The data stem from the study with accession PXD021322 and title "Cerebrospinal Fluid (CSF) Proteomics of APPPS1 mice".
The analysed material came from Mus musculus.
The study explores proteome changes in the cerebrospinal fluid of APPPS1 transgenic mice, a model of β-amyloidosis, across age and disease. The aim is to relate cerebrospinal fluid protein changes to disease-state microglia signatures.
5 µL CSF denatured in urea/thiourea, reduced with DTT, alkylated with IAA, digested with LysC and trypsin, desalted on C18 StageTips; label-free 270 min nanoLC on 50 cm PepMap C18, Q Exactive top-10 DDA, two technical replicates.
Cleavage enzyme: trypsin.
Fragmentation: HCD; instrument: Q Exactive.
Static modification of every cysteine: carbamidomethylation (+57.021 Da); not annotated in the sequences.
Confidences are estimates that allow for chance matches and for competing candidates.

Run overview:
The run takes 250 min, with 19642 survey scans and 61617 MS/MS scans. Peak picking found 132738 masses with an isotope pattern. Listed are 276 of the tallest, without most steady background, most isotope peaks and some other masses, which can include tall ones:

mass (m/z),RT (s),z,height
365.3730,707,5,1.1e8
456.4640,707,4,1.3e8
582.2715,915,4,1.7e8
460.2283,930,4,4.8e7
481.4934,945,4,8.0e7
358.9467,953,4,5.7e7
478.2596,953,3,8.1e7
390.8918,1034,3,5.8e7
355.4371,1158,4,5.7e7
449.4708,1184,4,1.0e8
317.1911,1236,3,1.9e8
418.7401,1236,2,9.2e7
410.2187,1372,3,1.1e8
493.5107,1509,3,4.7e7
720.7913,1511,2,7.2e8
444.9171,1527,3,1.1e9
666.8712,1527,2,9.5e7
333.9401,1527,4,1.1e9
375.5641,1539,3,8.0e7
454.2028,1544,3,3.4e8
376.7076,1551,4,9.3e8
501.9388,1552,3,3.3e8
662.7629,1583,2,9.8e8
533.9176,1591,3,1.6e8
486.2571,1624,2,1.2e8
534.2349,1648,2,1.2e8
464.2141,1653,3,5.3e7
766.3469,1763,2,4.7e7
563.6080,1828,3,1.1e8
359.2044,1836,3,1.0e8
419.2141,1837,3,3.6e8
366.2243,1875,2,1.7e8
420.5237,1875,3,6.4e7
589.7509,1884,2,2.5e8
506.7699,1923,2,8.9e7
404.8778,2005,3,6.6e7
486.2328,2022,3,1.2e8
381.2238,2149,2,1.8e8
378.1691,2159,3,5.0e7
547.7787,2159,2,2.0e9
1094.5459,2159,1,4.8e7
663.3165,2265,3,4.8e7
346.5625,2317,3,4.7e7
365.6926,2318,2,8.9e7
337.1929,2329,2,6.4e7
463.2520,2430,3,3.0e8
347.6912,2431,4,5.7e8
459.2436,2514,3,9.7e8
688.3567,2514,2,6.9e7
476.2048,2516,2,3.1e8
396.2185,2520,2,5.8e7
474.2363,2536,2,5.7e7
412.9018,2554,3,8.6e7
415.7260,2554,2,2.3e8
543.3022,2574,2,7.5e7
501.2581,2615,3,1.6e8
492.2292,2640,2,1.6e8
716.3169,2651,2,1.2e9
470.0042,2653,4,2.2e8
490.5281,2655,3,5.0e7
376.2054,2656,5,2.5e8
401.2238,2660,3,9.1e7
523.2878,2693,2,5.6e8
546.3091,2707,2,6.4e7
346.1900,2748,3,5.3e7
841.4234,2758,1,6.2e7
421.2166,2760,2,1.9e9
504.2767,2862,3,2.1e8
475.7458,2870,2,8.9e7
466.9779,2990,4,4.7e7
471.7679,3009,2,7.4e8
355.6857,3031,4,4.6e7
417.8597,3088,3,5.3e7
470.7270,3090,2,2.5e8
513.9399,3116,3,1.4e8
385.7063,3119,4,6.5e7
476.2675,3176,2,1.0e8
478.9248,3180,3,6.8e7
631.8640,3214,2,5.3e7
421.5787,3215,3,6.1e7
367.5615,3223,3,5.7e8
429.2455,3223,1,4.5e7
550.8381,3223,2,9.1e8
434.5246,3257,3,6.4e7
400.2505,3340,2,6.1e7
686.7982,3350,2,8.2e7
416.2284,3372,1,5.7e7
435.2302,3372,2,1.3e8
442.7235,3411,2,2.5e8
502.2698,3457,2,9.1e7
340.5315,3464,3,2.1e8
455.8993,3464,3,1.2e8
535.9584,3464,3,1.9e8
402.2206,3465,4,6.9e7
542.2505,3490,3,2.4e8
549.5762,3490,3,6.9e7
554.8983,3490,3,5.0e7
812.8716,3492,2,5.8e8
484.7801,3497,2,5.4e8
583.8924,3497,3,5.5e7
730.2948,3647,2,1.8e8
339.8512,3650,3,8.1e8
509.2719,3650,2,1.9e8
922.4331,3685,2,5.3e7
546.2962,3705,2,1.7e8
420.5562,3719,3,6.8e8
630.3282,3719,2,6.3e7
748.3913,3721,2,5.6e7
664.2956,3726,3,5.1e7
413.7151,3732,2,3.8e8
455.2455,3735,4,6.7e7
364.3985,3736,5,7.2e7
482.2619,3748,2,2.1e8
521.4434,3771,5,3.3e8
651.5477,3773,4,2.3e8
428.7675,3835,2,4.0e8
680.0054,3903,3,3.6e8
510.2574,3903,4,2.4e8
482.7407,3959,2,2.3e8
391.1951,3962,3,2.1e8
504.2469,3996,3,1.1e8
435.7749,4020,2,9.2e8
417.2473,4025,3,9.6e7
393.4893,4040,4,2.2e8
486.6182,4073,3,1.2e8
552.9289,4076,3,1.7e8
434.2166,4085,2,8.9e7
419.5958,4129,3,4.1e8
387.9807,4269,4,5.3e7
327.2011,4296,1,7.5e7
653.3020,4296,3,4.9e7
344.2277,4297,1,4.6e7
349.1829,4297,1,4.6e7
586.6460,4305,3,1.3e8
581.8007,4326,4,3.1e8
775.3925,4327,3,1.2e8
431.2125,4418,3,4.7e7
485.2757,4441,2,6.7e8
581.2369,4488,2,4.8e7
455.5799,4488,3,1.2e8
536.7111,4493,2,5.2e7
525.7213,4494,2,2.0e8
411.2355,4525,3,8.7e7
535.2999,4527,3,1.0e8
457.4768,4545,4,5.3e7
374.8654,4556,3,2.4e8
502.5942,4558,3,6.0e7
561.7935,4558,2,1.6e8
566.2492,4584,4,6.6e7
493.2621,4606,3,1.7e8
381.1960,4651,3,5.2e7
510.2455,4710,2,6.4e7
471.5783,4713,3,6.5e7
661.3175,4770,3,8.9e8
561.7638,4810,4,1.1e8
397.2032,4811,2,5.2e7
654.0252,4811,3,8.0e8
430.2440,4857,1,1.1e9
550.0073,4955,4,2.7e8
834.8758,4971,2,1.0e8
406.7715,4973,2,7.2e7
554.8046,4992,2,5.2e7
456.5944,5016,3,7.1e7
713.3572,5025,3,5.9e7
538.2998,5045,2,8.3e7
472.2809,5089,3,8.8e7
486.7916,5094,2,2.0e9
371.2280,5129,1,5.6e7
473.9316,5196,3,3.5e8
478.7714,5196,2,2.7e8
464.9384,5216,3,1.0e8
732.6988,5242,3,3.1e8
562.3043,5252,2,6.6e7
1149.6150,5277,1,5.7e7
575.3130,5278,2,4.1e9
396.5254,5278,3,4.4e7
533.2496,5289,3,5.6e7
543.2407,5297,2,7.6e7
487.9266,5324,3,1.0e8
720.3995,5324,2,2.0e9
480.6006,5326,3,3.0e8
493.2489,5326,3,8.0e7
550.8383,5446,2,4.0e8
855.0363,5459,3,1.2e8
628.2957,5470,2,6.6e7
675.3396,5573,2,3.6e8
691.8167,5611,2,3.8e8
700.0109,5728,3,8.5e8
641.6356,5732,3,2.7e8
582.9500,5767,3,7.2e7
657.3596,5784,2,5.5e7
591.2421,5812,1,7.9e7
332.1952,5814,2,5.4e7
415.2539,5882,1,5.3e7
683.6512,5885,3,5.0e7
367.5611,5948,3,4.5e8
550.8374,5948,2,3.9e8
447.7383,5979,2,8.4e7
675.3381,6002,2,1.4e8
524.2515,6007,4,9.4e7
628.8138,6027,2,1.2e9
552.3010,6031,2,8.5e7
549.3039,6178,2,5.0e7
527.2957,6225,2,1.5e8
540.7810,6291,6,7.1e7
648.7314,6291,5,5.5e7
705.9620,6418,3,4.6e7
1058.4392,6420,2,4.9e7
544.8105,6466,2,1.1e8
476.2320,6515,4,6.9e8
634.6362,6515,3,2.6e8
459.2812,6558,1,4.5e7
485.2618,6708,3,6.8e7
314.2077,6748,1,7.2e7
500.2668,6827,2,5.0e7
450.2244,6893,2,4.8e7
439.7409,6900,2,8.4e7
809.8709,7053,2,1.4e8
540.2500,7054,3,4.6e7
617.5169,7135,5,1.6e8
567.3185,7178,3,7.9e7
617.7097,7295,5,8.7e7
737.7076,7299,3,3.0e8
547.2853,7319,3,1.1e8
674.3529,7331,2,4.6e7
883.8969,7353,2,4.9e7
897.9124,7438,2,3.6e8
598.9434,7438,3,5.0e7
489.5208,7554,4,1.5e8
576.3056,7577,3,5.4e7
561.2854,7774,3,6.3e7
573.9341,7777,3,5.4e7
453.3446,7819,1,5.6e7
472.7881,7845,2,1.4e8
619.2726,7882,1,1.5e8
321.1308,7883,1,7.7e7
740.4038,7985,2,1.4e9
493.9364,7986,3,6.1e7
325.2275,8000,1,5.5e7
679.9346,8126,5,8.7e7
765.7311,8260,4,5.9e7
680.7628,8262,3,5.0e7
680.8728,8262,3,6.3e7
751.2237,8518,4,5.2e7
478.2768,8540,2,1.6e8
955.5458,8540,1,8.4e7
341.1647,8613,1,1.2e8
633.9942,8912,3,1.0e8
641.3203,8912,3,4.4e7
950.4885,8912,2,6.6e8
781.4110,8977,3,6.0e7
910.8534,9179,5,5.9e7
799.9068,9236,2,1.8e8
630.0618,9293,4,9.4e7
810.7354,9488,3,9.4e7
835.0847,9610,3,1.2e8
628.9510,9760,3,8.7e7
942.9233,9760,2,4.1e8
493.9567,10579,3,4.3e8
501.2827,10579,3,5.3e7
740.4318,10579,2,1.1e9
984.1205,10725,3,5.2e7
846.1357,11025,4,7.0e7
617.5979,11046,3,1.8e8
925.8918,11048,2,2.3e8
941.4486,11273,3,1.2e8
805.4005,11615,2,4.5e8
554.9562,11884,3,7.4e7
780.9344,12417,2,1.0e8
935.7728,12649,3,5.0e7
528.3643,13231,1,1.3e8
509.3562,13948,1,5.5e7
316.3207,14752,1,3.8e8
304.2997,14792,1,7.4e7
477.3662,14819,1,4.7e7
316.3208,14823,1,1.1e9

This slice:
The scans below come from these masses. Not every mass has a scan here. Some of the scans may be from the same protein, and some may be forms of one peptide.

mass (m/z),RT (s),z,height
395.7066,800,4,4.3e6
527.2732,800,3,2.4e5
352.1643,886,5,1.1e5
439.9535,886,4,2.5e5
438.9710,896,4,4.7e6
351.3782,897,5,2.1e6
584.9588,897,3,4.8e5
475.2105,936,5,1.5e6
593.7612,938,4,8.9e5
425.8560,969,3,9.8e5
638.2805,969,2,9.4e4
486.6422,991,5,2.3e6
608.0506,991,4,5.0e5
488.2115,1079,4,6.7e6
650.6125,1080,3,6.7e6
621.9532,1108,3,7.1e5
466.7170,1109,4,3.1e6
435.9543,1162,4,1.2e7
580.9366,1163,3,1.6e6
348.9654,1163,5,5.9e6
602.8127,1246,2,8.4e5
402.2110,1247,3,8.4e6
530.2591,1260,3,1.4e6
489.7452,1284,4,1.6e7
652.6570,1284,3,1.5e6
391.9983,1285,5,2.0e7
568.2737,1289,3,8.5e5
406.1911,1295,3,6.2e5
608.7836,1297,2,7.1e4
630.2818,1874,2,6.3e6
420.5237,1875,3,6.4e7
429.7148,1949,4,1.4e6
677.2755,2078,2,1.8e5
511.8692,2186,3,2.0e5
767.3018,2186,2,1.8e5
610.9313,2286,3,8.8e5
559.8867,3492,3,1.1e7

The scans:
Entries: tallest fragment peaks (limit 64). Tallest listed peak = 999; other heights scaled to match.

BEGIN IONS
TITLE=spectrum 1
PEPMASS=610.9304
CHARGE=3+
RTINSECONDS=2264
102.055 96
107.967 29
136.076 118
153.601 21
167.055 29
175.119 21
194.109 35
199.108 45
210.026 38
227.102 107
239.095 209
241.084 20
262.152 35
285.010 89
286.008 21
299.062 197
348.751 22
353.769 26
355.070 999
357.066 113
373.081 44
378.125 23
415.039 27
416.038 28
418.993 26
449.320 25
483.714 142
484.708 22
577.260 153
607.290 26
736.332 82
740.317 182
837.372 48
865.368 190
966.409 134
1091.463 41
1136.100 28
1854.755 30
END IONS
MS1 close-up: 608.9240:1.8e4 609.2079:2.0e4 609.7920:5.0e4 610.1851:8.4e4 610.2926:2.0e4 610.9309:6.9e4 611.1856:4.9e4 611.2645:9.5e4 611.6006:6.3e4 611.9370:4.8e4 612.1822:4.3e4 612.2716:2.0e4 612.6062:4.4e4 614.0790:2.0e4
Matches:
1. YRASEEEPEYGEESR	0.99
Peaks accounted for: 102.06: E immonium; 136.08: Y immonium; 175.12: y1; 262.15: y2; 483.71: y8++; 577.26: y5; 607.29: b5; 736.33: b6; 740.32: y6; 837.37: a7; 865.37: b7; 966.41: y8; 1091.46: b9

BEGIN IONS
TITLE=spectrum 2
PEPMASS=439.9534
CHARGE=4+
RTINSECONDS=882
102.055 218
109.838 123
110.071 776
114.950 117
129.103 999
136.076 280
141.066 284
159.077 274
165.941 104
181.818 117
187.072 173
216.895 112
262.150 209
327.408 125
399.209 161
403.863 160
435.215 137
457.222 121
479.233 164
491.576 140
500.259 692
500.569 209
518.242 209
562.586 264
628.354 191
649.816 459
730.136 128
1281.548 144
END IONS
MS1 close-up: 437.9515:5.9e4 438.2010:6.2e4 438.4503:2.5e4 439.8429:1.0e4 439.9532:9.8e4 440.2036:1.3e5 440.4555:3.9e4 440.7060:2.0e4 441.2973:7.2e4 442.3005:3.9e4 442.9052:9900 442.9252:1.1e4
Matches:
1. ADAHSM(+15.99)ELEEKTHSR	0.98
Peaks accounted for: 102.06: E immonium; 110.07: H immonium; 159.08: a2; 187.07: b2; 262.15: y2; 399.21: y3; 435.22: y7-NH3++; 500.26: y4; 500.57: y12+++; 562.59: y14+++; 628.35: y5

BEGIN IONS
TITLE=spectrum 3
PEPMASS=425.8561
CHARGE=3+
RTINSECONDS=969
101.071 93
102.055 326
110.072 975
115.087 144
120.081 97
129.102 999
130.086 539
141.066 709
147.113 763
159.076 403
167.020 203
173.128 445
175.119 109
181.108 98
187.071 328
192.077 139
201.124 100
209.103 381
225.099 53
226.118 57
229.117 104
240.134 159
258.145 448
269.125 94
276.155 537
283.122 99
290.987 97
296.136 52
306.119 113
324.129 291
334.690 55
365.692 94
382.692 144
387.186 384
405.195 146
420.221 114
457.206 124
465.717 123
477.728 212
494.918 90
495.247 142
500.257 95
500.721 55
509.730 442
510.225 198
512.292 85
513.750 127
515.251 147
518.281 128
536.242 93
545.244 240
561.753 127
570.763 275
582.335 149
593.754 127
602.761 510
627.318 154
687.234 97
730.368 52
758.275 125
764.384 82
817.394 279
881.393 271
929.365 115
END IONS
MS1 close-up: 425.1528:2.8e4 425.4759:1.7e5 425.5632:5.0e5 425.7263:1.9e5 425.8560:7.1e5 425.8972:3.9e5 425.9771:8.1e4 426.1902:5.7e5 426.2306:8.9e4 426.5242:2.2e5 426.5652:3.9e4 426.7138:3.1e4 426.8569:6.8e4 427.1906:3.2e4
Matches:
1. ADAHSM(+15.99)ELEEK	0.99
Peaks accounted for: 102.06: E immonium; 110.07: H immonium; 129.10: y1-H2O; 130.09: y1-NH3; 147.11: y1; 159.08: a2; 181.11: internal AH-CO; 187.07: b2; 209.10: internal AH; 225.10: internal HS; 258.15: y2-H2O; 276.16: y2; 296.14: internal AHS; 306.12: b6-H2O++; 324.13: internal DAH; 387.19: y3-H2O; 405.20: y3; 477.73: y8-CH4SO++; 500.72: y8-H2O++; 509.73: y8++; 518.28: y4; 536.24: y9-H2O++; 545.24: y9++; 570.76: y10-CH4SO++; 593.75: y10-H2O++; 602.76: y10++; 758.28: b7; 817.39: y7-CH4SO; 881.39: y7

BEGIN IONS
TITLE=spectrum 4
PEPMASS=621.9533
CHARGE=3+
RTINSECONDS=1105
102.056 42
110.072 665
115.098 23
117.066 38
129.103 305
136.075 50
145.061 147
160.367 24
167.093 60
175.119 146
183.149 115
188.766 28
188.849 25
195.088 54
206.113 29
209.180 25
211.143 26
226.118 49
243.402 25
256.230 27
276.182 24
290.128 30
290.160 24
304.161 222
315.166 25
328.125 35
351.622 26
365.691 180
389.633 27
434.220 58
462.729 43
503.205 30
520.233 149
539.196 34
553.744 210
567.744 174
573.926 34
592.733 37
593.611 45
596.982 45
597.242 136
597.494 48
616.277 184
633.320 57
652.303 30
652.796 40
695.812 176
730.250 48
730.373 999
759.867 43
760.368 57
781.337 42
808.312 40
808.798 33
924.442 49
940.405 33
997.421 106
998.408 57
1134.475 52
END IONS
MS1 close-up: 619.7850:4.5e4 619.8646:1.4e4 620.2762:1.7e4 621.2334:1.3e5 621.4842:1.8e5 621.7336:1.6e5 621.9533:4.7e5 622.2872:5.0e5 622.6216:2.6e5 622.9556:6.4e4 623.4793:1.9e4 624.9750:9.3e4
Matches:
1. SGSNKSSYEGHPLSEER	0.99
Peaks accounted for: 102.06: E immonium; 110.07: H immonium; 117.07: a2; 136.08: Y immonium; 145.06: b2; 167.09: internal GH-CO; 175.12: y1; 183.15: internal PL-CO; 195.09: internal GH; 211.14: internal PL; 304.16: y2; 328.13: b4-H2O; 365.69: y6++; 434.22: y7++; 462.73: y8++; 503.21: y4-NH3; 520.23: y4; 567.74: b11++; 616.28: b12++; 633.32: y5; 652.30: y11++; 695.81: y12++; 730.37: y6; 759.87: y13++; 760.37: y13++ isotope; 924.44: y8; 940.41: b9; 997.42: b10; 1134.48: b11

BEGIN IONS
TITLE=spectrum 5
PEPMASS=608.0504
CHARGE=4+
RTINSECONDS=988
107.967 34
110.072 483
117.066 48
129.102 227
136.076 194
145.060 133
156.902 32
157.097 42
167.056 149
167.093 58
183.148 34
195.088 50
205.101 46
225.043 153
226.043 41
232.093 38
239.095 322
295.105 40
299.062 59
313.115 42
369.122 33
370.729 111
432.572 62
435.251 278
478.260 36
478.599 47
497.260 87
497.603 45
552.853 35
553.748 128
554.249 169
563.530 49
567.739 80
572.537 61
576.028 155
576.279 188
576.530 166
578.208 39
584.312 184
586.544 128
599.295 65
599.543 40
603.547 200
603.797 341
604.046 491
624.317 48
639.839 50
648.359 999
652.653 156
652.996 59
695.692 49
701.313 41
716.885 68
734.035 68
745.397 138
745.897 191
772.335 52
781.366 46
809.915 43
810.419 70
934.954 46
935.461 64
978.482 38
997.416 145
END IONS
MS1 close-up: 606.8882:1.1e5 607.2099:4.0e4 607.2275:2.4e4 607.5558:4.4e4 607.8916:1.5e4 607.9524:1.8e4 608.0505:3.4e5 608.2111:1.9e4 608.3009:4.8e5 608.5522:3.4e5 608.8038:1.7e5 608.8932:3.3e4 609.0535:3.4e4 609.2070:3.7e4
Relative to scan 4, this peptide measures about 565.33 Da heavier. Recurring here: that scan's b2, b10 and b11++. Moved by the same mass, divided by the ion's charge: scan 4's y6++ to 648.36 (y11++ here), y7++ to 716.89 (y12++ here), y8++ to 745.40 (y13++ here), y11++ to 934.95 (y16++ here), y12++ to 978.48 (y17++ here).
Matches:
1. SGSNKSSYEGHPLSEERRPSPK	0.90
Peaks accounted for: 110.07: H immonium; 117.07: a2; 129.10: y1-H2O; 136.08: Y immonium; 145.06: b2; 157.10: y3-H2O++; 167.09: internal GH-CO; 195.09: internal GH; 232.09: b3; 370.73: y6++; 432.57: y11+++; 435.25: y7++; 478.26: y12+++; 478.60: y12+++ isotope; 497.26: y13+++; 567.74: b11++; 603.55: p-H2O++++; 603.80: p-NH3++++; 604.05: p-NH3++++ isotope; 639.84: y11-NH3++; 648.36: y11++; 652.65: y17+++; 716.89: y12++; 745.40: y13++; 745.90: y13++ isotope; 772.34: b15-NH3++; 809.92: y14++; 810.42: y14++ isotope; 934.95: y16++; 935.46: y16++ isotope; 978.48: y17++; 997.42: b10

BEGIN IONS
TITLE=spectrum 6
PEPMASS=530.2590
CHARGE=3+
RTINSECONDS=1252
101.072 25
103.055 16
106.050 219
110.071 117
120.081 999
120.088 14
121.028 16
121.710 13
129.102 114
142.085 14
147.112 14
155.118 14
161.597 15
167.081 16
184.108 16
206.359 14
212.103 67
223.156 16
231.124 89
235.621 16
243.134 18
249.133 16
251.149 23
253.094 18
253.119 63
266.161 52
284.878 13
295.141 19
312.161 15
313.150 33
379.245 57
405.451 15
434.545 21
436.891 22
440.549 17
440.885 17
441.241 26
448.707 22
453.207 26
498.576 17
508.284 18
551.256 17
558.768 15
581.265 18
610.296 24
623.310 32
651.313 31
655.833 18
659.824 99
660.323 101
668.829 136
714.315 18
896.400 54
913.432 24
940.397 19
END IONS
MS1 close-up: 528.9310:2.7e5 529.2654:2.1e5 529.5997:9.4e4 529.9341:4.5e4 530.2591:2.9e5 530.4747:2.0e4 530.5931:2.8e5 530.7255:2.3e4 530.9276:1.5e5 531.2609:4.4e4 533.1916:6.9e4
Matches:
1. KHIEDSGEKPNTFS	0.99
Peaks accounted for: 106.05: y1; 110.07: H immonium; 120.08: F immonium; 184.11: internal PN-CO; 212.10: internal PN; 223.16: internal HI-CO; 243.13: internal IE; 249.13: b2-NH3; 251.15: internal HI; 253.12: y2; 266.16: b2; 295.14: internal PNT-H2O; 312.16: b5++; 313.15: internal PNT; 379.25: b3; 448.71: b8++; 508.28: b4; 623.31: b5; 659.82: b12-H2O++; 660.32: b12-NH3++; 668.83: b12++; 896.40: b8

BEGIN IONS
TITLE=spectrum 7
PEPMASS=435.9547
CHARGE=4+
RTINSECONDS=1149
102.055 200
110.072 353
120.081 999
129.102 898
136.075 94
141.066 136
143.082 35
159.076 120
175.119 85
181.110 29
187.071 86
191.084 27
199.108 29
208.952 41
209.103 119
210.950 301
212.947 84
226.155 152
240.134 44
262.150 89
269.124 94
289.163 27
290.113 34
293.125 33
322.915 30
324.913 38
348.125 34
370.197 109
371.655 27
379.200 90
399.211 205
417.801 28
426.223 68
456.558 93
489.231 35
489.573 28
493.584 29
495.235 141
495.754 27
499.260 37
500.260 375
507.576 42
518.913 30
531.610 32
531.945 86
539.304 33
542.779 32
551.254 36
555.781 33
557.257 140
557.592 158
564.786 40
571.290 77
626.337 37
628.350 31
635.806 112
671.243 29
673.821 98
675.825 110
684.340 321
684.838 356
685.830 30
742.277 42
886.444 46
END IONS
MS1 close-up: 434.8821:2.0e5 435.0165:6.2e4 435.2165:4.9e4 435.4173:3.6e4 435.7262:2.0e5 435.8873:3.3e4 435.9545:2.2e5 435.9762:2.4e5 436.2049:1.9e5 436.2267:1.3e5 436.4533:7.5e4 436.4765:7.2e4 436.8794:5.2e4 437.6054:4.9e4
Relative to scan 2, the neutral mass is about 15.99 Da lighter. The peaks in common include that scan's b2, y2, y3, y4 and y5. Shifted by that mass, divided by the ion's charge: scan 2's y12+++ to 495.24, y14+++ to 557.26.
Matches:
1. ADAHSMELEEKTHSR	0.99
Peaks accounted for: 102.06: E immonium; 110.07: H immonium; 159.08: a2; 175.12: y1; 187.07: b2; 262.15: y2; 370.20: y6-H2O++; 379.20: y6++; 399.21: y3; 495.24: y12+++; 500.26: y4; 518.91: y13+++; 555.78: y9-H2O++; 557.26: y14+++; 557.59: y14+++ isotope; 564.79: y9++; 628.35: y5; 673.82: y11++; 742.28: b7; 886.44: y7

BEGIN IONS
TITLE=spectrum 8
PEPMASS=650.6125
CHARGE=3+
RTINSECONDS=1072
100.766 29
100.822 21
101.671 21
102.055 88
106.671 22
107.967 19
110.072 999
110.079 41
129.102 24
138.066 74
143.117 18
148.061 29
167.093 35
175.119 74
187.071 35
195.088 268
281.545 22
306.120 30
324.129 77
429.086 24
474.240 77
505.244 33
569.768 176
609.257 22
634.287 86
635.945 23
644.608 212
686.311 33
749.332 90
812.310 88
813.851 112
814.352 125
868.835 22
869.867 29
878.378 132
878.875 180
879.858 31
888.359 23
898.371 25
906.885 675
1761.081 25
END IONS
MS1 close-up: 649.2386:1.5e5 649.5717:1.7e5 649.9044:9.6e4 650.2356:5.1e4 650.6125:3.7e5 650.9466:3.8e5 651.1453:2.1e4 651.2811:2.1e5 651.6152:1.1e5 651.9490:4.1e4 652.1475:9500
Matches:
1. HGEETEEERSYEGANGR	0.99
Peaks accounted for: 102.06: E immonium; 110.07: H immonium; 167.09: a2; 175.12: y1; 187.07: internal GE; 195.09: b2; 306.12: b3-H2O; 324.13: b3; 474.24: y5; 505.24: y9++; 569.77: y10++; 634.29: y11++; 644.61: p-H2O+++; 749.33: y13++; 812.31: b7; 813.85: y14++; 814.35: y14++ isotope; 869.87: y15-NH3++; 878.38: y15++; 878.88: y15++ isotope; 879.86: b16-NH3++; 888.36: b16++; 898.37: y16-NH3++; 906.89: y16++

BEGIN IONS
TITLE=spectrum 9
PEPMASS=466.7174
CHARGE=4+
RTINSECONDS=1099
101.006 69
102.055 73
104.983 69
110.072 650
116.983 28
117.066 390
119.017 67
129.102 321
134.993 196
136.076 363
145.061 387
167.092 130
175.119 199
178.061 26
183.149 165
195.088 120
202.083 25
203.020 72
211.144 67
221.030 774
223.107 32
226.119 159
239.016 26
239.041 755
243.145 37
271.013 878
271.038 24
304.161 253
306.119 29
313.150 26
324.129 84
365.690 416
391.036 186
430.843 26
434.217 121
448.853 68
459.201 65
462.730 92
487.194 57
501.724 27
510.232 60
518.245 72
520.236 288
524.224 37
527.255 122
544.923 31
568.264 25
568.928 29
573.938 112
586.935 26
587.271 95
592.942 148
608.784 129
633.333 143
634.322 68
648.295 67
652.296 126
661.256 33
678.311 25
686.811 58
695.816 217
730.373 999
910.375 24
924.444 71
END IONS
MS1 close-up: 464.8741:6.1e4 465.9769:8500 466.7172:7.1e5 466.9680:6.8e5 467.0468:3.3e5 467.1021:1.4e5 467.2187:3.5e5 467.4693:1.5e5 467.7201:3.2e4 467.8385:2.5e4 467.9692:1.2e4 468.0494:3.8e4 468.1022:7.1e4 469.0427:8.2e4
The same neutral mass as scan 4, in a different charge state and at about the same time. The peaks in common include that scan's y4, y6, y6++, y7++, y8, y8++, y11++ and y12++.
Matches:
1. SGSNKSSYEGHPLSEER	0.99
Peaks accounted for: 102.06: E immonium; 110.07: H immonium; 117.07: a2; 136.08: Y immonium; 145.06: b2; 167.09: internal GH-CO; 175.12: y1; 183.15: internal PL-CO; 195.09: internal GH; 202.08: internal SN; 211.14: internal PL; 243.15: internal NK; 304.16: y2; 306.12: internal EGH-H2O; 324.13: internal EGH; 365.69: y6++; 434.22: y7++; 462.73: y8++; 487.19: internal YEGH; 518.25: y9-H2O++; 520.24: y4; 527.26: y9++; 544.92: y14+++; 573.94: y15+++; 592.94: y16+++; 608.78: y10++; 648.30: b7; 652.30: y11++; 686.81: y12-H2O++; 695.82: y12++; 730.37: y6; 924.44: y8

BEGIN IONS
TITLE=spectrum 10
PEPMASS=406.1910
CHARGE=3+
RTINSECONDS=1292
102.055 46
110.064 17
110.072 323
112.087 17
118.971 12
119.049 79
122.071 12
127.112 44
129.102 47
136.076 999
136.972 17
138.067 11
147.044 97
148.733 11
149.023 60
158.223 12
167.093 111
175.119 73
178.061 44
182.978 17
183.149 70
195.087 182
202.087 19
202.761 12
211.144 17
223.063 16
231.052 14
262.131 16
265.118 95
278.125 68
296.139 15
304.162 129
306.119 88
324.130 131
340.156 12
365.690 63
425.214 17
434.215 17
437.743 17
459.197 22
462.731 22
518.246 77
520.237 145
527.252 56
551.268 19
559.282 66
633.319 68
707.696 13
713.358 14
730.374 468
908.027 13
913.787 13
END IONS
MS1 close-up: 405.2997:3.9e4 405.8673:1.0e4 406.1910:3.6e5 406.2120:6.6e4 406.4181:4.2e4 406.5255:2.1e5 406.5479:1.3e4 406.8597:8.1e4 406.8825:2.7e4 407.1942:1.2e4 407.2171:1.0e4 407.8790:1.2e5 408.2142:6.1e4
Relative to scan 4, this peptide measures about 647.29 Da lighter. The peaks in common include that scan's y1, y2, y4, y5, y6, y6++ and y8++.
Matches:
1. YEGHPLSEER	0.99
Peaks accounted for: 102.06: E immonium; 110.07: H immonium; 112.09: R-NH3 immonium; 136.08: Y immonium; 167.09: internal GH-CO; 175.12: y1; 183.15: internal PL-CO; 195.09: internal GH; 211.14: internal PL; 265.12: a2; 304.16: y2; 306.12: internal EGH-H2O; 324.13: internal EGH; 365.69: y6++; 425.21: y7-H2O++; 462.73: y8++; 518.25: y9-H2O++; 520.24: y4; 527.25: y9++; 633.32: y5; 730.37: y6

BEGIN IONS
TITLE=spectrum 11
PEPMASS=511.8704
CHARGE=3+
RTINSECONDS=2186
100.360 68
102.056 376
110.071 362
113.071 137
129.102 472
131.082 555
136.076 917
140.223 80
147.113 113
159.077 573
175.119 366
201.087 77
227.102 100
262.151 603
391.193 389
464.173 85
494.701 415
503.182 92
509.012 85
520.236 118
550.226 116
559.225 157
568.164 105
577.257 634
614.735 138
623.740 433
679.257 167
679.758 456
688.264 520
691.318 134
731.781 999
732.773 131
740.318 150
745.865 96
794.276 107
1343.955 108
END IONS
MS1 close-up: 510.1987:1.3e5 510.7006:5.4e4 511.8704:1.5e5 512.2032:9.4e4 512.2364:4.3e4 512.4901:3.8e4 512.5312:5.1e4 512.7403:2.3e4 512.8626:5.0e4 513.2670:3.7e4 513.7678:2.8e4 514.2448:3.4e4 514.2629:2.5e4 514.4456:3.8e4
Relative to scan 1, this peptide measures about 297.18 Da lighter. Recurring here: scan 1's y1, y2, y5 and y6. Shifted by that mass: that scan's b9 to 794.28 (b7 here).
Matches:
1. ASEEEPEYGEESR + a sodium ion in place of a proton (+21.982 Da) (site open)	0.90
Peaks accounted for: 102.06: E immonium; 131.08: a2; 136.08: Y immonium; 159.08: b2; 175.12: y1; 227.10: internal EP; 262.15: y2; 391.19: y3; 494.70: y8++; 520.24: y4; 550.23: y9-H2O++; 559.23: y9++; 577.26: y5; 614.74: y10-H2O++; 623.74: y10++; 679.26: y11-H2O++; 679.76: y11-NH3++; 688.26: y11++; 731.78: y12++; 740.32: y6; 794.28: b7

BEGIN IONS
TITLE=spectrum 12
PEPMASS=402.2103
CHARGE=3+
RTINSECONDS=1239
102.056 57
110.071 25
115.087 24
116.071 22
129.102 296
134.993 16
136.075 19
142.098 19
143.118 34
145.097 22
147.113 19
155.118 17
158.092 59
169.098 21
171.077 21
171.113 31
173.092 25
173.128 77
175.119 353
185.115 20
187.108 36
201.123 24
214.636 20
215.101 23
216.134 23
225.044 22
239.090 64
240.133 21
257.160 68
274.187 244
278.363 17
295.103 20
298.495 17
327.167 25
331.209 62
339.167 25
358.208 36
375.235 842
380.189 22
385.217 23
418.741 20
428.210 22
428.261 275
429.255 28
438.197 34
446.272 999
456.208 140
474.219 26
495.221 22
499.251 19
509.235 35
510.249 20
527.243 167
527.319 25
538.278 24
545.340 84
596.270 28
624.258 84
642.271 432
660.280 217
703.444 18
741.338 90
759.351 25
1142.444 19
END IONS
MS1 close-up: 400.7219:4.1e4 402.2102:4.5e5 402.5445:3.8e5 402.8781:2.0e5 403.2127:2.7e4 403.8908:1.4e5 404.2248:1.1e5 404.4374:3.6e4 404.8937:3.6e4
Matches:
1. ESKEADVATVR	0.99
Peaks accounted for: 102.06: a1; 143.12: internal VA-CO; 158.09: y1-NH3; 171.11: internal VA; 173.09: b3++; 173.13: internal TV-CO; 175.12: y1; 187.11: internal DV-CO; 201.12: internal TV; 214.64: y4-H2O++; 215.10: internal DV; 216.13: internal SK; 257.16: y2-NH3; 274.19: y2; 327.17: b3-H2O; 358.21: y3-NH3; 375.24: y3; 428.26: y4-H2O; 446.27: y4; 456.21: b4-H2O; 474.22: b4; 527.24: b5-H2O; 545.34: y5; 642.27: b6-H2O; 660.28: b6; 741.34: b7-H2O; 759.35: b7

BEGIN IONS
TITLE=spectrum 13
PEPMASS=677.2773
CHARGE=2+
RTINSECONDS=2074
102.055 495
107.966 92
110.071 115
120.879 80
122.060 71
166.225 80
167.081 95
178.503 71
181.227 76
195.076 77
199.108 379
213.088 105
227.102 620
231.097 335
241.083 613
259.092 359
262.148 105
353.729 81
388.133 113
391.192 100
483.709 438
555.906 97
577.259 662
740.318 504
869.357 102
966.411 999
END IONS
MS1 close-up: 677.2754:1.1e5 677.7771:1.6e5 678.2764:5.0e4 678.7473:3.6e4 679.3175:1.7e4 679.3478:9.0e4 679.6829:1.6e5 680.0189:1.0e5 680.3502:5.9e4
Against scan 1, this peptide measures about 477.23 Da lighter. Recurring here: scan 1's y2, y5, y6, y8 and y8++. Moved by the same mass: scan 1's b7 to 388.13 (b3 here).
Matches:
1. EEEPEYGEESR	0.99
Peaks accounted for: 102.06: a1; 199.11: internal EP-CO; 227.10: internal EP; 231.10: a2; 241.08: b2-H2O; 259.09: b2; 262.15: y2; 388.13: b3; 391.19: y3; 483.71: y8++; 577.26: y5; 740.32: y6; 869.36: y7; 966.41: y8

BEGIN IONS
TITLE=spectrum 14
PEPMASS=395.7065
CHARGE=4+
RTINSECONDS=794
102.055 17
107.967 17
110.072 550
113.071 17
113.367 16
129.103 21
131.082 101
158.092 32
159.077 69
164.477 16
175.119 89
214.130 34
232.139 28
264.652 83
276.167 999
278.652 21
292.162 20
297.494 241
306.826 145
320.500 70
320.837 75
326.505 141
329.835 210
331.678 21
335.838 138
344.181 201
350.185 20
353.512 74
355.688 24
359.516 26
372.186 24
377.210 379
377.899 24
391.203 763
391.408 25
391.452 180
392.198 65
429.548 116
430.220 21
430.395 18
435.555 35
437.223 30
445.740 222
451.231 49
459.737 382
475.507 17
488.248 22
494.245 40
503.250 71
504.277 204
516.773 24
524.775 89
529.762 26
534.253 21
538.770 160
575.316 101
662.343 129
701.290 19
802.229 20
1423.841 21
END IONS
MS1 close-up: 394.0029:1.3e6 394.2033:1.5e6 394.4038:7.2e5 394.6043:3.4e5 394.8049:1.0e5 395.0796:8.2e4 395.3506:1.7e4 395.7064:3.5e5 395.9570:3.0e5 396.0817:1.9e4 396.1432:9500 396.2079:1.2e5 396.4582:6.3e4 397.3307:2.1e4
Matches:
1. GRGREPGAHSALDTR	0.99
Peaks accounted for: 102.06: E immonium; 110.07: H immonium; 131.08: internal SA-CO; 158.09: y1-NH3; 159.08: internal SA; 175.12: y1; 214.13: b2; 276.17: y2; 278.65: b5++; 306.83: b9+++; 331.68: y6++; 335.84: b10+++; 355.69: b7++; 359.52: b11+++; 391.20: b8++; 391.45: p-NH3++++; 435.56: b13+++; 437.22: y12+++; 459.74: b9++; 494.25: b10-H2O++; 503.25: b10++; 504.28: y4; 529.76: b11-H2O++; 538.77: b11++; 575.32: y5; 662.34: y6

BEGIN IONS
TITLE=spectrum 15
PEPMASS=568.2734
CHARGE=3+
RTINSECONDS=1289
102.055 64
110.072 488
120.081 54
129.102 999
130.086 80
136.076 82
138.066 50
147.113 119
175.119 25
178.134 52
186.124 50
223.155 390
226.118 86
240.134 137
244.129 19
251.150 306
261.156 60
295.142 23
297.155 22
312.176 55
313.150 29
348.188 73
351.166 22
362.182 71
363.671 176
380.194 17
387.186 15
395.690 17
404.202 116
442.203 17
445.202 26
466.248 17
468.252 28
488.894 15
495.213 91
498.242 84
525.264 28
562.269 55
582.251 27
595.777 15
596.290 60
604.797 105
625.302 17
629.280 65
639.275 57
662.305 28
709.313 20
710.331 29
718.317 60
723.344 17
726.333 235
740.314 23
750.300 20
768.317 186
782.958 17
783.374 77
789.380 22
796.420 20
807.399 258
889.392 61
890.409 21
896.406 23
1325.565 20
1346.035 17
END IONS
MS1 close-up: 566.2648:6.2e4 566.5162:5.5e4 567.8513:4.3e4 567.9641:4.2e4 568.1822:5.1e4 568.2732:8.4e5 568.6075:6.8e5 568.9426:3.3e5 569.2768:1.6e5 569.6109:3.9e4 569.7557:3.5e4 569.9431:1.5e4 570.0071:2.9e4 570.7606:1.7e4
Matches:
1. HIEDSGEKPNTFSNK	0.99
Peaks accounted for: 102.06: E immonium; 110.07: H immonium; 120.08: F immonium; 129.10: y1-H2O; 130.09: y1-NH3; 147.11: y1; 223.16: a2; 244.13: y2-NH3; 251.15: b2; 261.16: y2; 295.14: internal PNT-H2O; 313.15: internal PNT; 348.19: y3; 362.18: b3-H2O; 380.19: b3; 395.69: y7-NH3++; 404.20: y7++; 468.25: y8++; 495.21: b4; 562.27: p-H2O+++; 582.25: b5; 595.78: b11-H2O++; 596.29: y11-NH3++; 604.80: y11++; 639.28: b6; 662.31: y12++; 718.32: y13-NH3++; 750.30: b7-H2O; 768.32: b7; 783.37: y14++; 789.38: y7-H2O; 807.40: y7; 896.41: b8

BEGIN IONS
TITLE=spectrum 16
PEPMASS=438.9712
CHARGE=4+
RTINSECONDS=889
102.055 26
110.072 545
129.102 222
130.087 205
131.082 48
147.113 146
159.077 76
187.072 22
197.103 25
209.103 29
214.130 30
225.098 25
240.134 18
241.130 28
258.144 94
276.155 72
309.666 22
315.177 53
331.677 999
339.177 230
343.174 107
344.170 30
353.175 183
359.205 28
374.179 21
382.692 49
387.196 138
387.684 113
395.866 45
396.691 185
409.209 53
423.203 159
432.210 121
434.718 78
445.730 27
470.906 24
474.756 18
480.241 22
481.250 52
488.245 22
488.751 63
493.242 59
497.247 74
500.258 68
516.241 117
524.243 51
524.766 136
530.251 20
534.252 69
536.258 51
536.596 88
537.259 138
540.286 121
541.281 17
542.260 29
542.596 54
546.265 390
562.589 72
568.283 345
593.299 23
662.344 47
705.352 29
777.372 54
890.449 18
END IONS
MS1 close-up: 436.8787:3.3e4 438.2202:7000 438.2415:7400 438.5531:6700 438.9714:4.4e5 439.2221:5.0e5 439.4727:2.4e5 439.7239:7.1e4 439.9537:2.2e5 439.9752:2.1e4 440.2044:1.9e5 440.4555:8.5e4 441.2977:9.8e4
Matches:
1. GREPGAHSALDTREEK	0.99
Peaks accounted for: 102.06: E immonium; 110.07: H immonium; 129.10: y1-H2O; 130.09: y1-NH3; 131.08: internal SA-CO; 147.11: y1; 159.08: internal SA; 197.10: b2-NH3; 209.10: internal AH; 214.13: b2; 225.10: internal HS; 258.14: y2-H2O; 276.16: y2; 315.18: a3; 331.68: y5++; 343.17: b3; 344.17: b7-H2O++; 353.18: b7++; 387.20: internal TRE; 387.68: b8-H2O++; 395.87: y10+++; 396.69: b8++; 423.20: b4-NH3; 432.21: b9++; 434.72: p-NH3++++; 445.73: y7++; 470.91: y13+++; 480.24: b10-NH3++; 481.25: y8++; 488.75: b10++; 493.24: b14+++; 497.25: b5; 516.24: internal TREE; 524.77: y9++; 536.26: b15+++; 536.60: b15+++ isotope; 537.26: b11-H2O++; 540.29: a6; 546.27: b11++; 568.28: b6; 593.30: y10++; 662.34: y5; 777.37: y6; 890.45: y7

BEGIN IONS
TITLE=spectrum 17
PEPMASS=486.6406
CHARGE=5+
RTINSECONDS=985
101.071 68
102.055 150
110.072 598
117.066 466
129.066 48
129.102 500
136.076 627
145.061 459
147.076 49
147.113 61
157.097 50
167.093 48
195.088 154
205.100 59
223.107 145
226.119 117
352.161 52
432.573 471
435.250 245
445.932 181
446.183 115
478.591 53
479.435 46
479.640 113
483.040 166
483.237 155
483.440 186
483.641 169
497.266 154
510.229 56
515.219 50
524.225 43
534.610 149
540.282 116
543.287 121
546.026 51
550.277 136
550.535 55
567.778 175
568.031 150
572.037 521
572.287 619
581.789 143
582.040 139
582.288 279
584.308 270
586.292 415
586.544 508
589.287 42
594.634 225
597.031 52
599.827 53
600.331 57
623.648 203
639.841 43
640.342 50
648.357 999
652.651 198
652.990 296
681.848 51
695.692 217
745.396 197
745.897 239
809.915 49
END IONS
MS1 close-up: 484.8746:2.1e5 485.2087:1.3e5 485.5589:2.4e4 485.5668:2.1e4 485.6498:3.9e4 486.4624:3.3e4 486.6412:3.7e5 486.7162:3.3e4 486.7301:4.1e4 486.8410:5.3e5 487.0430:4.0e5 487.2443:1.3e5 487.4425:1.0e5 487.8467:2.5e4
The same neutral mass as scan 5, in a different charge state and at about the same time. Recurring here: that scan's b2, y7++, y11++, y11+++, y13++, y13+++, y14++ and y17+++.
Matches:
1. SGSNKSSYEGHPLSEERRPSPK	0.99
Peaks accounted for: 102.06: E immonium; 110.07: H immonium; 117.07: a2; 129.10: y1-H2O; 136.08: Y immonium; 145.06: b2; 147.11: y1; 157.10: y3-H2O++; 167.09: internal GH-CO; 195.09: internal GH; 432.57: y11+++; 435.25: y7++; 483.04: p-H2O^5; 483.24: p-NH3^5; 483.44: p-NH3^5 isotope; 483.64: p-NH3^5 2nd isotope; 497.27: y13+++; 540.28: y14+++; 543.29: y9++; 594.63: y15+++; 599.83: y10++; 600.33: y10++ isotope; 623.65: y16+++; 639.84: y11-NH3++; 640.34: y11-NH3++ isotope; 648.36: y11++; 652.65: y17+++; 652.99: y17+++ isotope; 745.40: y13++; 745.90: y13++ isotope; 809.92: y14++

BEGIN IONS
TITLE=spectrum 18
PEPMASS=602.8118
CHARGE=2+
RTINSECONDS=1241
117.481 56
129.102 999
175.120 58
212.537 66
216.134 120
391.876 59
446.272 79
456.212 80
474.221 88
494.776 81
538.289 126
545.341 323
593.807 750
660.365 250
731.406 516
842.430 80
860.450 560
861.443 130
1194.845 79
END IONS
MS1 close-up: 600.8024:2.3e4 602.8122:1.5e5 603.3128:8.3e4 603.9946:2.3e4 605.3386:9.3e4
The same neutral mass as scan 12, in a different charge state and at about the same time. Recurring here: scan 12's b4, y1, y4 and y5.
Matches:
1. ESKEADVATVR	0.99
Peaks accounted for: 175.12: y1; 216.13: internal SK; 446.27: y4; 456.21: b4-H2O; 474.22: b4; 494.78: y9++; 538.29: y10++; 545.34: y5; 593.81: p-H2O++; 660.37: y6; 731.41: y7; 860.45: y8

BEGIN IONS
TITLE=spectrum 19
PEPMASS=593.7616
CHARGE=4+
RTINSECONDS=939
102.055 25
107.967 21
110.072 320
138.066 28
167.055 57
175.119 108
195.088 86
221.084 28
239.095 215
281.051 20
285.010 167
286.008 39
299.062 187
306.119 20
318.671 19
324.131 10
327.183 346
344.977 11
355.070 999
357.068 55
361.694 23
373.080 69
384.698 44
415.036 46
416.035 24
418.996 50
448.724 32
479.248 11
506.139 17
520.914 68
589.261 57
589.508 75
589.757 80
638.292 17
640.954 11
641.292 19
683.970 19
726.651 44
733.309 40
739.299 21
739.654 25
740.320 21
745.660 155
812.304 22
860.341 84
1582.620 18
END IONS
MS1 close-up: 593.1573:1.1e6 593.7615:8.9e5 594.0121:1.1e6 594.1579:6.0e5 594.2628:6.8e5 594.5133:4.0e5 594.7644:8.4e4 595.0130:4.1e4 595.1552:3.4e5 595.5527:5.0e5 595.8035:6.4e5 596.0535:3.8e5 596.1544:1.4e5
Relative to scan 8, the neutral mass is about 422.20 Da heavier. The peaks in common include scan 8's b2, b3, b7 and y1.
Matches:
1. HGEETEEERSYEGAN(+0.98)GRQHR	0.90
Peaks accounted for: 102.06: E immonium; 110.07: H immonium; 175.12: y1; 195.09: b2; 306.12: b3-H2O; 318.67: y5-NH3++; 324.13: b3; 327.18: y5++; 384.70: y6++; 448.72: y8++; 479.25: internal GRQH; 520.91: y13+++; 589.26: p-H2O++++; 589.51: p-NH3++++; 589.76: p-NH3++++ isotope; 638.29: y11++; 726.65: y18+++; 733.31: b19+++; 745.66: y19+++; 812.30: b7; 860.34: b15++

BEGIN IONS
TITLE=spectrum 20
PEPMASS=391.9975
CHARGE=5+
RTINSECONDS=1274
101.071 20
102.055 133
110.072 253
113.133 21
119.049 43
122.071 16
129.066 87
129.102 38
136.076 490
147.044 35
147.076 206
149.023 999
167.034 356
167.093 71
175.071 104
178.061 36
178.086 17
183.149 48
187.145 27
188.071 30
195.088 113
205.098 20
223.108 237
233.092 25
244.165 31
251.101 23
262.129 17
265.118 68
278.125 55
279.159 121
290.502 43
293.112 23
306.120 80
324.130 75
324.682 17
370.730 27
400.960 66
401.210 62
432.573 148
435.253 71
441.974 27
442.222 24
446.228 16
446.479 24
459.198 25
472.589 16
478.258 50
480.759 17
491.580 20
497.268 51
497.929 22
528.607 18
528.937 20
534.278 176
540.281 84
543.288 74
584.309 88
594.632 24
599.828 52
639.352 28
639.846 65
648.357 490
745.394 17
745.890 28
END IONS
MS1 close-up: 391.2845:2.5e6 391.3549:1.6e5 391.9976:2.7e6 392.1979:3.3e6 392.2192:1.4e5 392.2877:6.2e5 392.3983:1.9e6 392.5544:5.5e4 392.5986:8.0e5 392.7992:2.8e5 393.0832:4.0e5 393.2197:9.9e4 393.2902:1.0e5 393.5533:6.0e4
Compared with scan 17, this peptide measures about 473.22 Da lighter. Shared peaks include that scan's y9++, y10++, y11++, y11+++, y13++, y13+++, y14+++ and y15+++.
Matches:
1. SSYEGHPLSEERRPSPK	0.99
Peaks accounted for: 102.06: E immonium; 110.07: H immonium; 129.10: y1-H2O; 136.08: Y immonium; 147.08: a2; 167.09: internal GH-CO; 175.07: b2; 195.09: internal GH; 223.11: internal SY-CO; 233.09: internal SY-H2O; 244.17: y2; 251.10: internal SY; 265.12: internal YE-CO; 290.50: y7+++; 293.11: internal YE; 306.12: internal EGH-H2O; 324.13: internal EGH; 370.73: y6++; 432.57: y11+++; 435.25: y7++; 478.26: y12+++; 497.27: y13+++; 534.28: y9-H2O++; 540.28: y14+++; 543.29: y9++; 594.63: y15+++; 599.83: y10++; 639.35: y11-H2O++; 639.85: y11-NH3++; 648.36: y11++; 745.39: y13++; 745.89: y13++ isotope

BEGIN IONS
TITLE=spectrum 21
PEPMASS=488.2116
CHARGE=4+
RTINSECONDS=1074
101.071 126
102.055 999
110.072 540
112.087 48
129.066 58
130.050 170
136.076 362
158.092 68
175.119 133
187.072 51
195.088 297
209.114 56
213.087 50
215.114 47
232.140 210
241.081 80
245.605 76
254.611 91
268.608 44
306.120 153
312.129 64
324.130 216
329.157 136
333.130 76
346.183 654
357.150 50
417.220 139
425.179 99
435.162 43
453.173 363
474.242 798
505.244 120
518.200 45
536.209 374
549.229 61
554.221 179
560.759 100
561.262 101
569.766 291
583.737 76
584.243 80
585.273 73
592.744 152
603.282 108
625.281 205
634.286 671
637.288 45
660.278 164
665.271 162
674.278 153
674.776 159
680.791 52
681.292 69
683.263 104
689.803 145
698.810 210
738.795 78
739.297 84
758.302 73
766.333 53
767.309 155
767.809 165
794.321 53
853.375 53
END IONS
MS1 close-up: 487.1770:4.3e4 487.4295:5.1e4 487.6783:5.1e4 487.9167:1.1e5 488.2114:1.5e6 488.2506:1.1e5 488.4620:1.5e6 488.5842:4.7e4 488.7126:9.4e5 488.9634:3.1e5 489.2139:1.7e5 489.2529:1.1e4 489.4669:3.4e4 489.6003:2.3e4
The same neutral mass as scan 8, in a different charge state and at about the same time. Shared peaks include scan 8's b2, b3, y1, y5, y9++, y10++ and y11++.
Matches:
1. HGEETEEERSYEGANGR	0.99
Peaks accounted for: 101.07: internal GA-CO; 102.06: E immonium; 110.07: H immonium; 112.09: R-NH3 immonium; 129.07: internal GA; 136.08: Y immonium; 158.09: y1-NH3; 175.12: y1; 187.07: internal GE; 195.09: b2; 209.11: y4++; 215.11: y2-NH3; 232.14: y2; 268.61: b5-H2O++; 306.12: b3-H2O; 324.13: b3; 329.16: y3-NH3; 333.13: b6-H2O++; 346.18: y3; 417.22: y4; 425.18: a4; 435.16: b4-H2O; 453.17: b4; 474.24: y5; 505.24: y9++; 536.21: b5-H2O; 549.23: b9++; 554.22: b5; 560.76: y10-H2O++; 561.26: y10-H2O++ isotope; 569.77: y10++; 583.74: b10-H2O++; 584.24: b10-H2O++ isotope; 585.27: y6-H2O; 592.74: b10++; 603.28: y6; 625.28: y11-H2O++; 634.29: y11++; 665.27: b11-H2O++; 674.28: b11++; 674.78: b11++ isotope; 683.26: b6; 689.80: y12-H2O++; 698.81: y12++; 738.80: b12++; 739.30: b12++ isotope; 758.30: b13-H2O++; 767.31: b13++; 767.81: b13++ isotope; 853.38: y8

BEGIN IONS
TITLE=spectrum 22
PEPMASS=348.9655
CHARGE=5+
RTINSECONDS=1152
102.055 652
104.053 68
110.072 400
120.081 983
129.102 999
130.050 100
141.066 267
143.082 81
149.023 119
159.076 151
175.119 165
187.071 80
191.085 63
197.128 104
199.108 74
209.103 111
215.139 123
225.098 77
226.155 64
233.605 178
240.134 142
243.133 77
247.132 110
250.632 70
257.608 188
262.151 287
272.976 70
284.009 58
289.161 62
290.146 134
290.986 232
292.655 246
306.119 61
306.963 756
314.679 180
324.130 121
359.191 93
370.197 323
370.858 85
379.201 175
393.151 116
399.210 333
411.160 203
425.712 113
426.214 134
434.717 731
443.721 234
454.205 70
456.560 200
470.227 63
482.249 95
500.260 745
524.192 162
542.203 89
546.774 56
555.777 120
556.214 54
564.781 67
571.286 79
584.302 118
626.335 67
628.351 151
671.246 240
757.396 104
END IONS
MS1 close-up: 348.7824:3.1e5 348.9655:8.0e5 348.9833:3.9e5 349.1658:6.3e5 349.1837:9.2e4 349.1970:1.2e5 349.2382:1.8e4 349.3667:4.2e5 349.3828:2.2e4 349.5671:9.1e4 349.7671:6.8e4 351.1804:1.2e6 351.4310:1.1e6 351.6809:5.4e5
Same neutral mass as scan 7, at another charge and at about the same time. Recurring here: that scan's b2, y1, y2, y3, y4, y5, y6++ and y9++.
Matches:
1. ADAHSMELEEKTHSR	0.99
Peaks accounted for: 102.06: E immonium; 104.05: M immonium; 110.07: H immonium; 159.08: a2; 175.12: y1; 187.07: b2; 250.63: y4++; 262.15: y2; 314.68: y5++; 324.13: internal DAH; 359.19: internal EKT; 370.20: y6-H2O++; 379.20: y6++; 399.21: y3; 411.16: internal DAHS; 434.72: y7-H2O++; 443.72: y7++; 482.25: y4-H2O; 500.26: y4; 555.78: y9-H2O++; 564.78: y9++; 628.35: y5; 757.40: y6

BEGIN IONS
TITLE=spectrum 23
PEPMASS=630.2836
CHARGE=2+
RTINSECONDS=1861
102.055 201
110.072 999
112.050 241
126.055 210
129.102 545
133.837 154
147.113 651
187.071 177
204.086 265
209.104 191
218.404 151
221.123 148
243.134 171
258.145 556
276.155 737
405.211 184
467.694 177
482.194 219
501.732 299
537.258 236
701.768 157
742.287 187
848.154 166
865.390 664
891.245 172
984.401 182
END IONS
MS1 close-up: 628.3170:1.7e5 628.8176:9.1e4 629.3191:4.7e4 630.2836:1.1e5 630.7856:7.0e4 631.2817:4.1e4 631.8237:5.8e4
Relative to scan 3, this peptide measures about 15.99 Da lighter. The peaks in common include that scan's b2, y1 and y2. Moved by the same mass, divided by the ion's charge: that scan's b7 to 742.29, y7 to 865.39, y8++ to 501.73, y9++ to 537.26.
Matches:
1. ADAHSMELEEK	0.99
Peaks accounted for: 102.06: E immonium; 110.07: H immonium; 129.10: y1-H2O; 147.11: y1; 187.07: b2; 209.10: internal AH; 243.13: internal EL; 258.15: y2-H2O; 276.16: y2; 482.19: b5; 501.73: y8++; 537.26: y9++; 742.29: b7; 865.39: y7; 984.40: b9

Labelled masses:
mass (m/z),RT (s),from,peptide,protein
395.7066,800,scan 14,GRGREPGAHSALDTR,Chgb
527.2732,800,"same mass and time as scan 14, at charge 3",GRGREPGAHSALDTR,Chgb
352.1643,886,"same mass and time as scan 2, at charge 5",ADAHSM(+15.99)ELEEKTHSR,Chgb
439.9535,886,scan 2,ADAHSM(+15.99)ELEEKTHSR,Chgb
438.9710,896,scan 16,GREPGAHSALDTREEK,Chgb
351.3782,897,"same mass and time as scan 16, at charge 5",GREPGAHSALDTREEK,Chgb
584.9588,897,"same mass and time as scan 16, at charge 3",GREPGAHSALDTREEK,Chgb
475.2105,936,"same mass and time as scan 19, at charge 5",HGEETEEERSYEGAN(+0.98)GRQHR,Chgb
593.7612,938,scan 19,HGEETEEERSYEGAN(+0.98)GRQHR,Chgb
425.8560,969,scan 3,ADAHSM(+15.99)ELEEK,Chgb
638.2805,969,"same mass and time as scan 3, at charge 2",ADAHSM(+15.99)ELEEK,Chgb
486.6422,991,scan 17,SGSNKSSYEGHPLSEERRPSPK,Chgb
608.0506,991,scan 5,SGSNKSSYEGHPLSEERRPSPK,Chgb
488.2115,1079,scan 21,HGEETEEERSYEGANGR,Chgb
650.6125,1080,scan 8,HGEETEEERSYEGANGR,Chgb
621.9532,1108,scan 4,SGSNKSSYEGHPLSEER,Chgb
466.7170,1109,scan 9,SGSNKSSYEGHPLSEER,Chgb
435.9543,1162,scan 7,ADAHSMELEEKTHSR,Chgb
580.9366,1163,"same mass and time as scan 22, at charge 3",ADAHSMELEEKTHSR,Chgb
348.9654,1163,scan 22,ADAHSMELEEKTHSR,Chgb
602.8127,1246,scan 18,ESKEADVATVR,Chgb
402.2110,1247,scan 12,ESKEADVATVR,Chgb
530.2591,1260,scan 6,KHIEDSGEKPNTFS,Chgb
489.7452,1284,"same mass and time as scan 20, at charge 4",SSYEGHPLSEERRPSPK,Chgb
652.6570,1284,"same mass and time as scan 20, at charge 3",SSYEGHPLSEERRPSPK,Chgb
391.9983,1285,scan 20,SSYEGHPLSEERRPSPK,Chgb
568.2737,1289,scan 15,HIEDSGEKPNTFSNK,Chgb
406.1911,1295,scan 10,YEGHPLSEER,Chgb
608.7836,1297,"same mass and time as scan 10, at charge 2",YEGHPLSEER,Chgb
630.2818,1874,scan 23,ADAHSMELEEK,Chgb
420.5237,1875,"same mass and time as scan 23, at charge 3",ADAHSMELEEK,Chgb
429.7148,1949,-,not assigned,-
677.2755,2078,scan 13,EEEPEYGEESR,Chgb
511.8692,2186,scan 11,ASEEEPEYGEESR + a sodium ion in place of a proton (+21.982 Da) (site open),Chgb
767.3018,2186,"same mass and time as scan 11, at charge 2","ASEEEPEYGEESR and a sodium ion in place of a proton (+21.982 Da), position not fixed by the fragments",Chgb
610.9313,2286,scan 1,YRASEEEPEYGEESR,Chgb
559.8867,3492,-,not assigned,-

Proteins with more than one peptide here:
- Scans 1, 2, 3, 4, 5, 6, 7, 8, 9, 10, 11, 12, 13, 14, 15, 16, 17, 18, 19, 20, 21, 22 and 23: 16 peptides of Secretogranin-1 (Chgb, P16014). These scans cover residues 185-200, 216-230, 295-327, 339-353 and 399-436 of its 677 residues.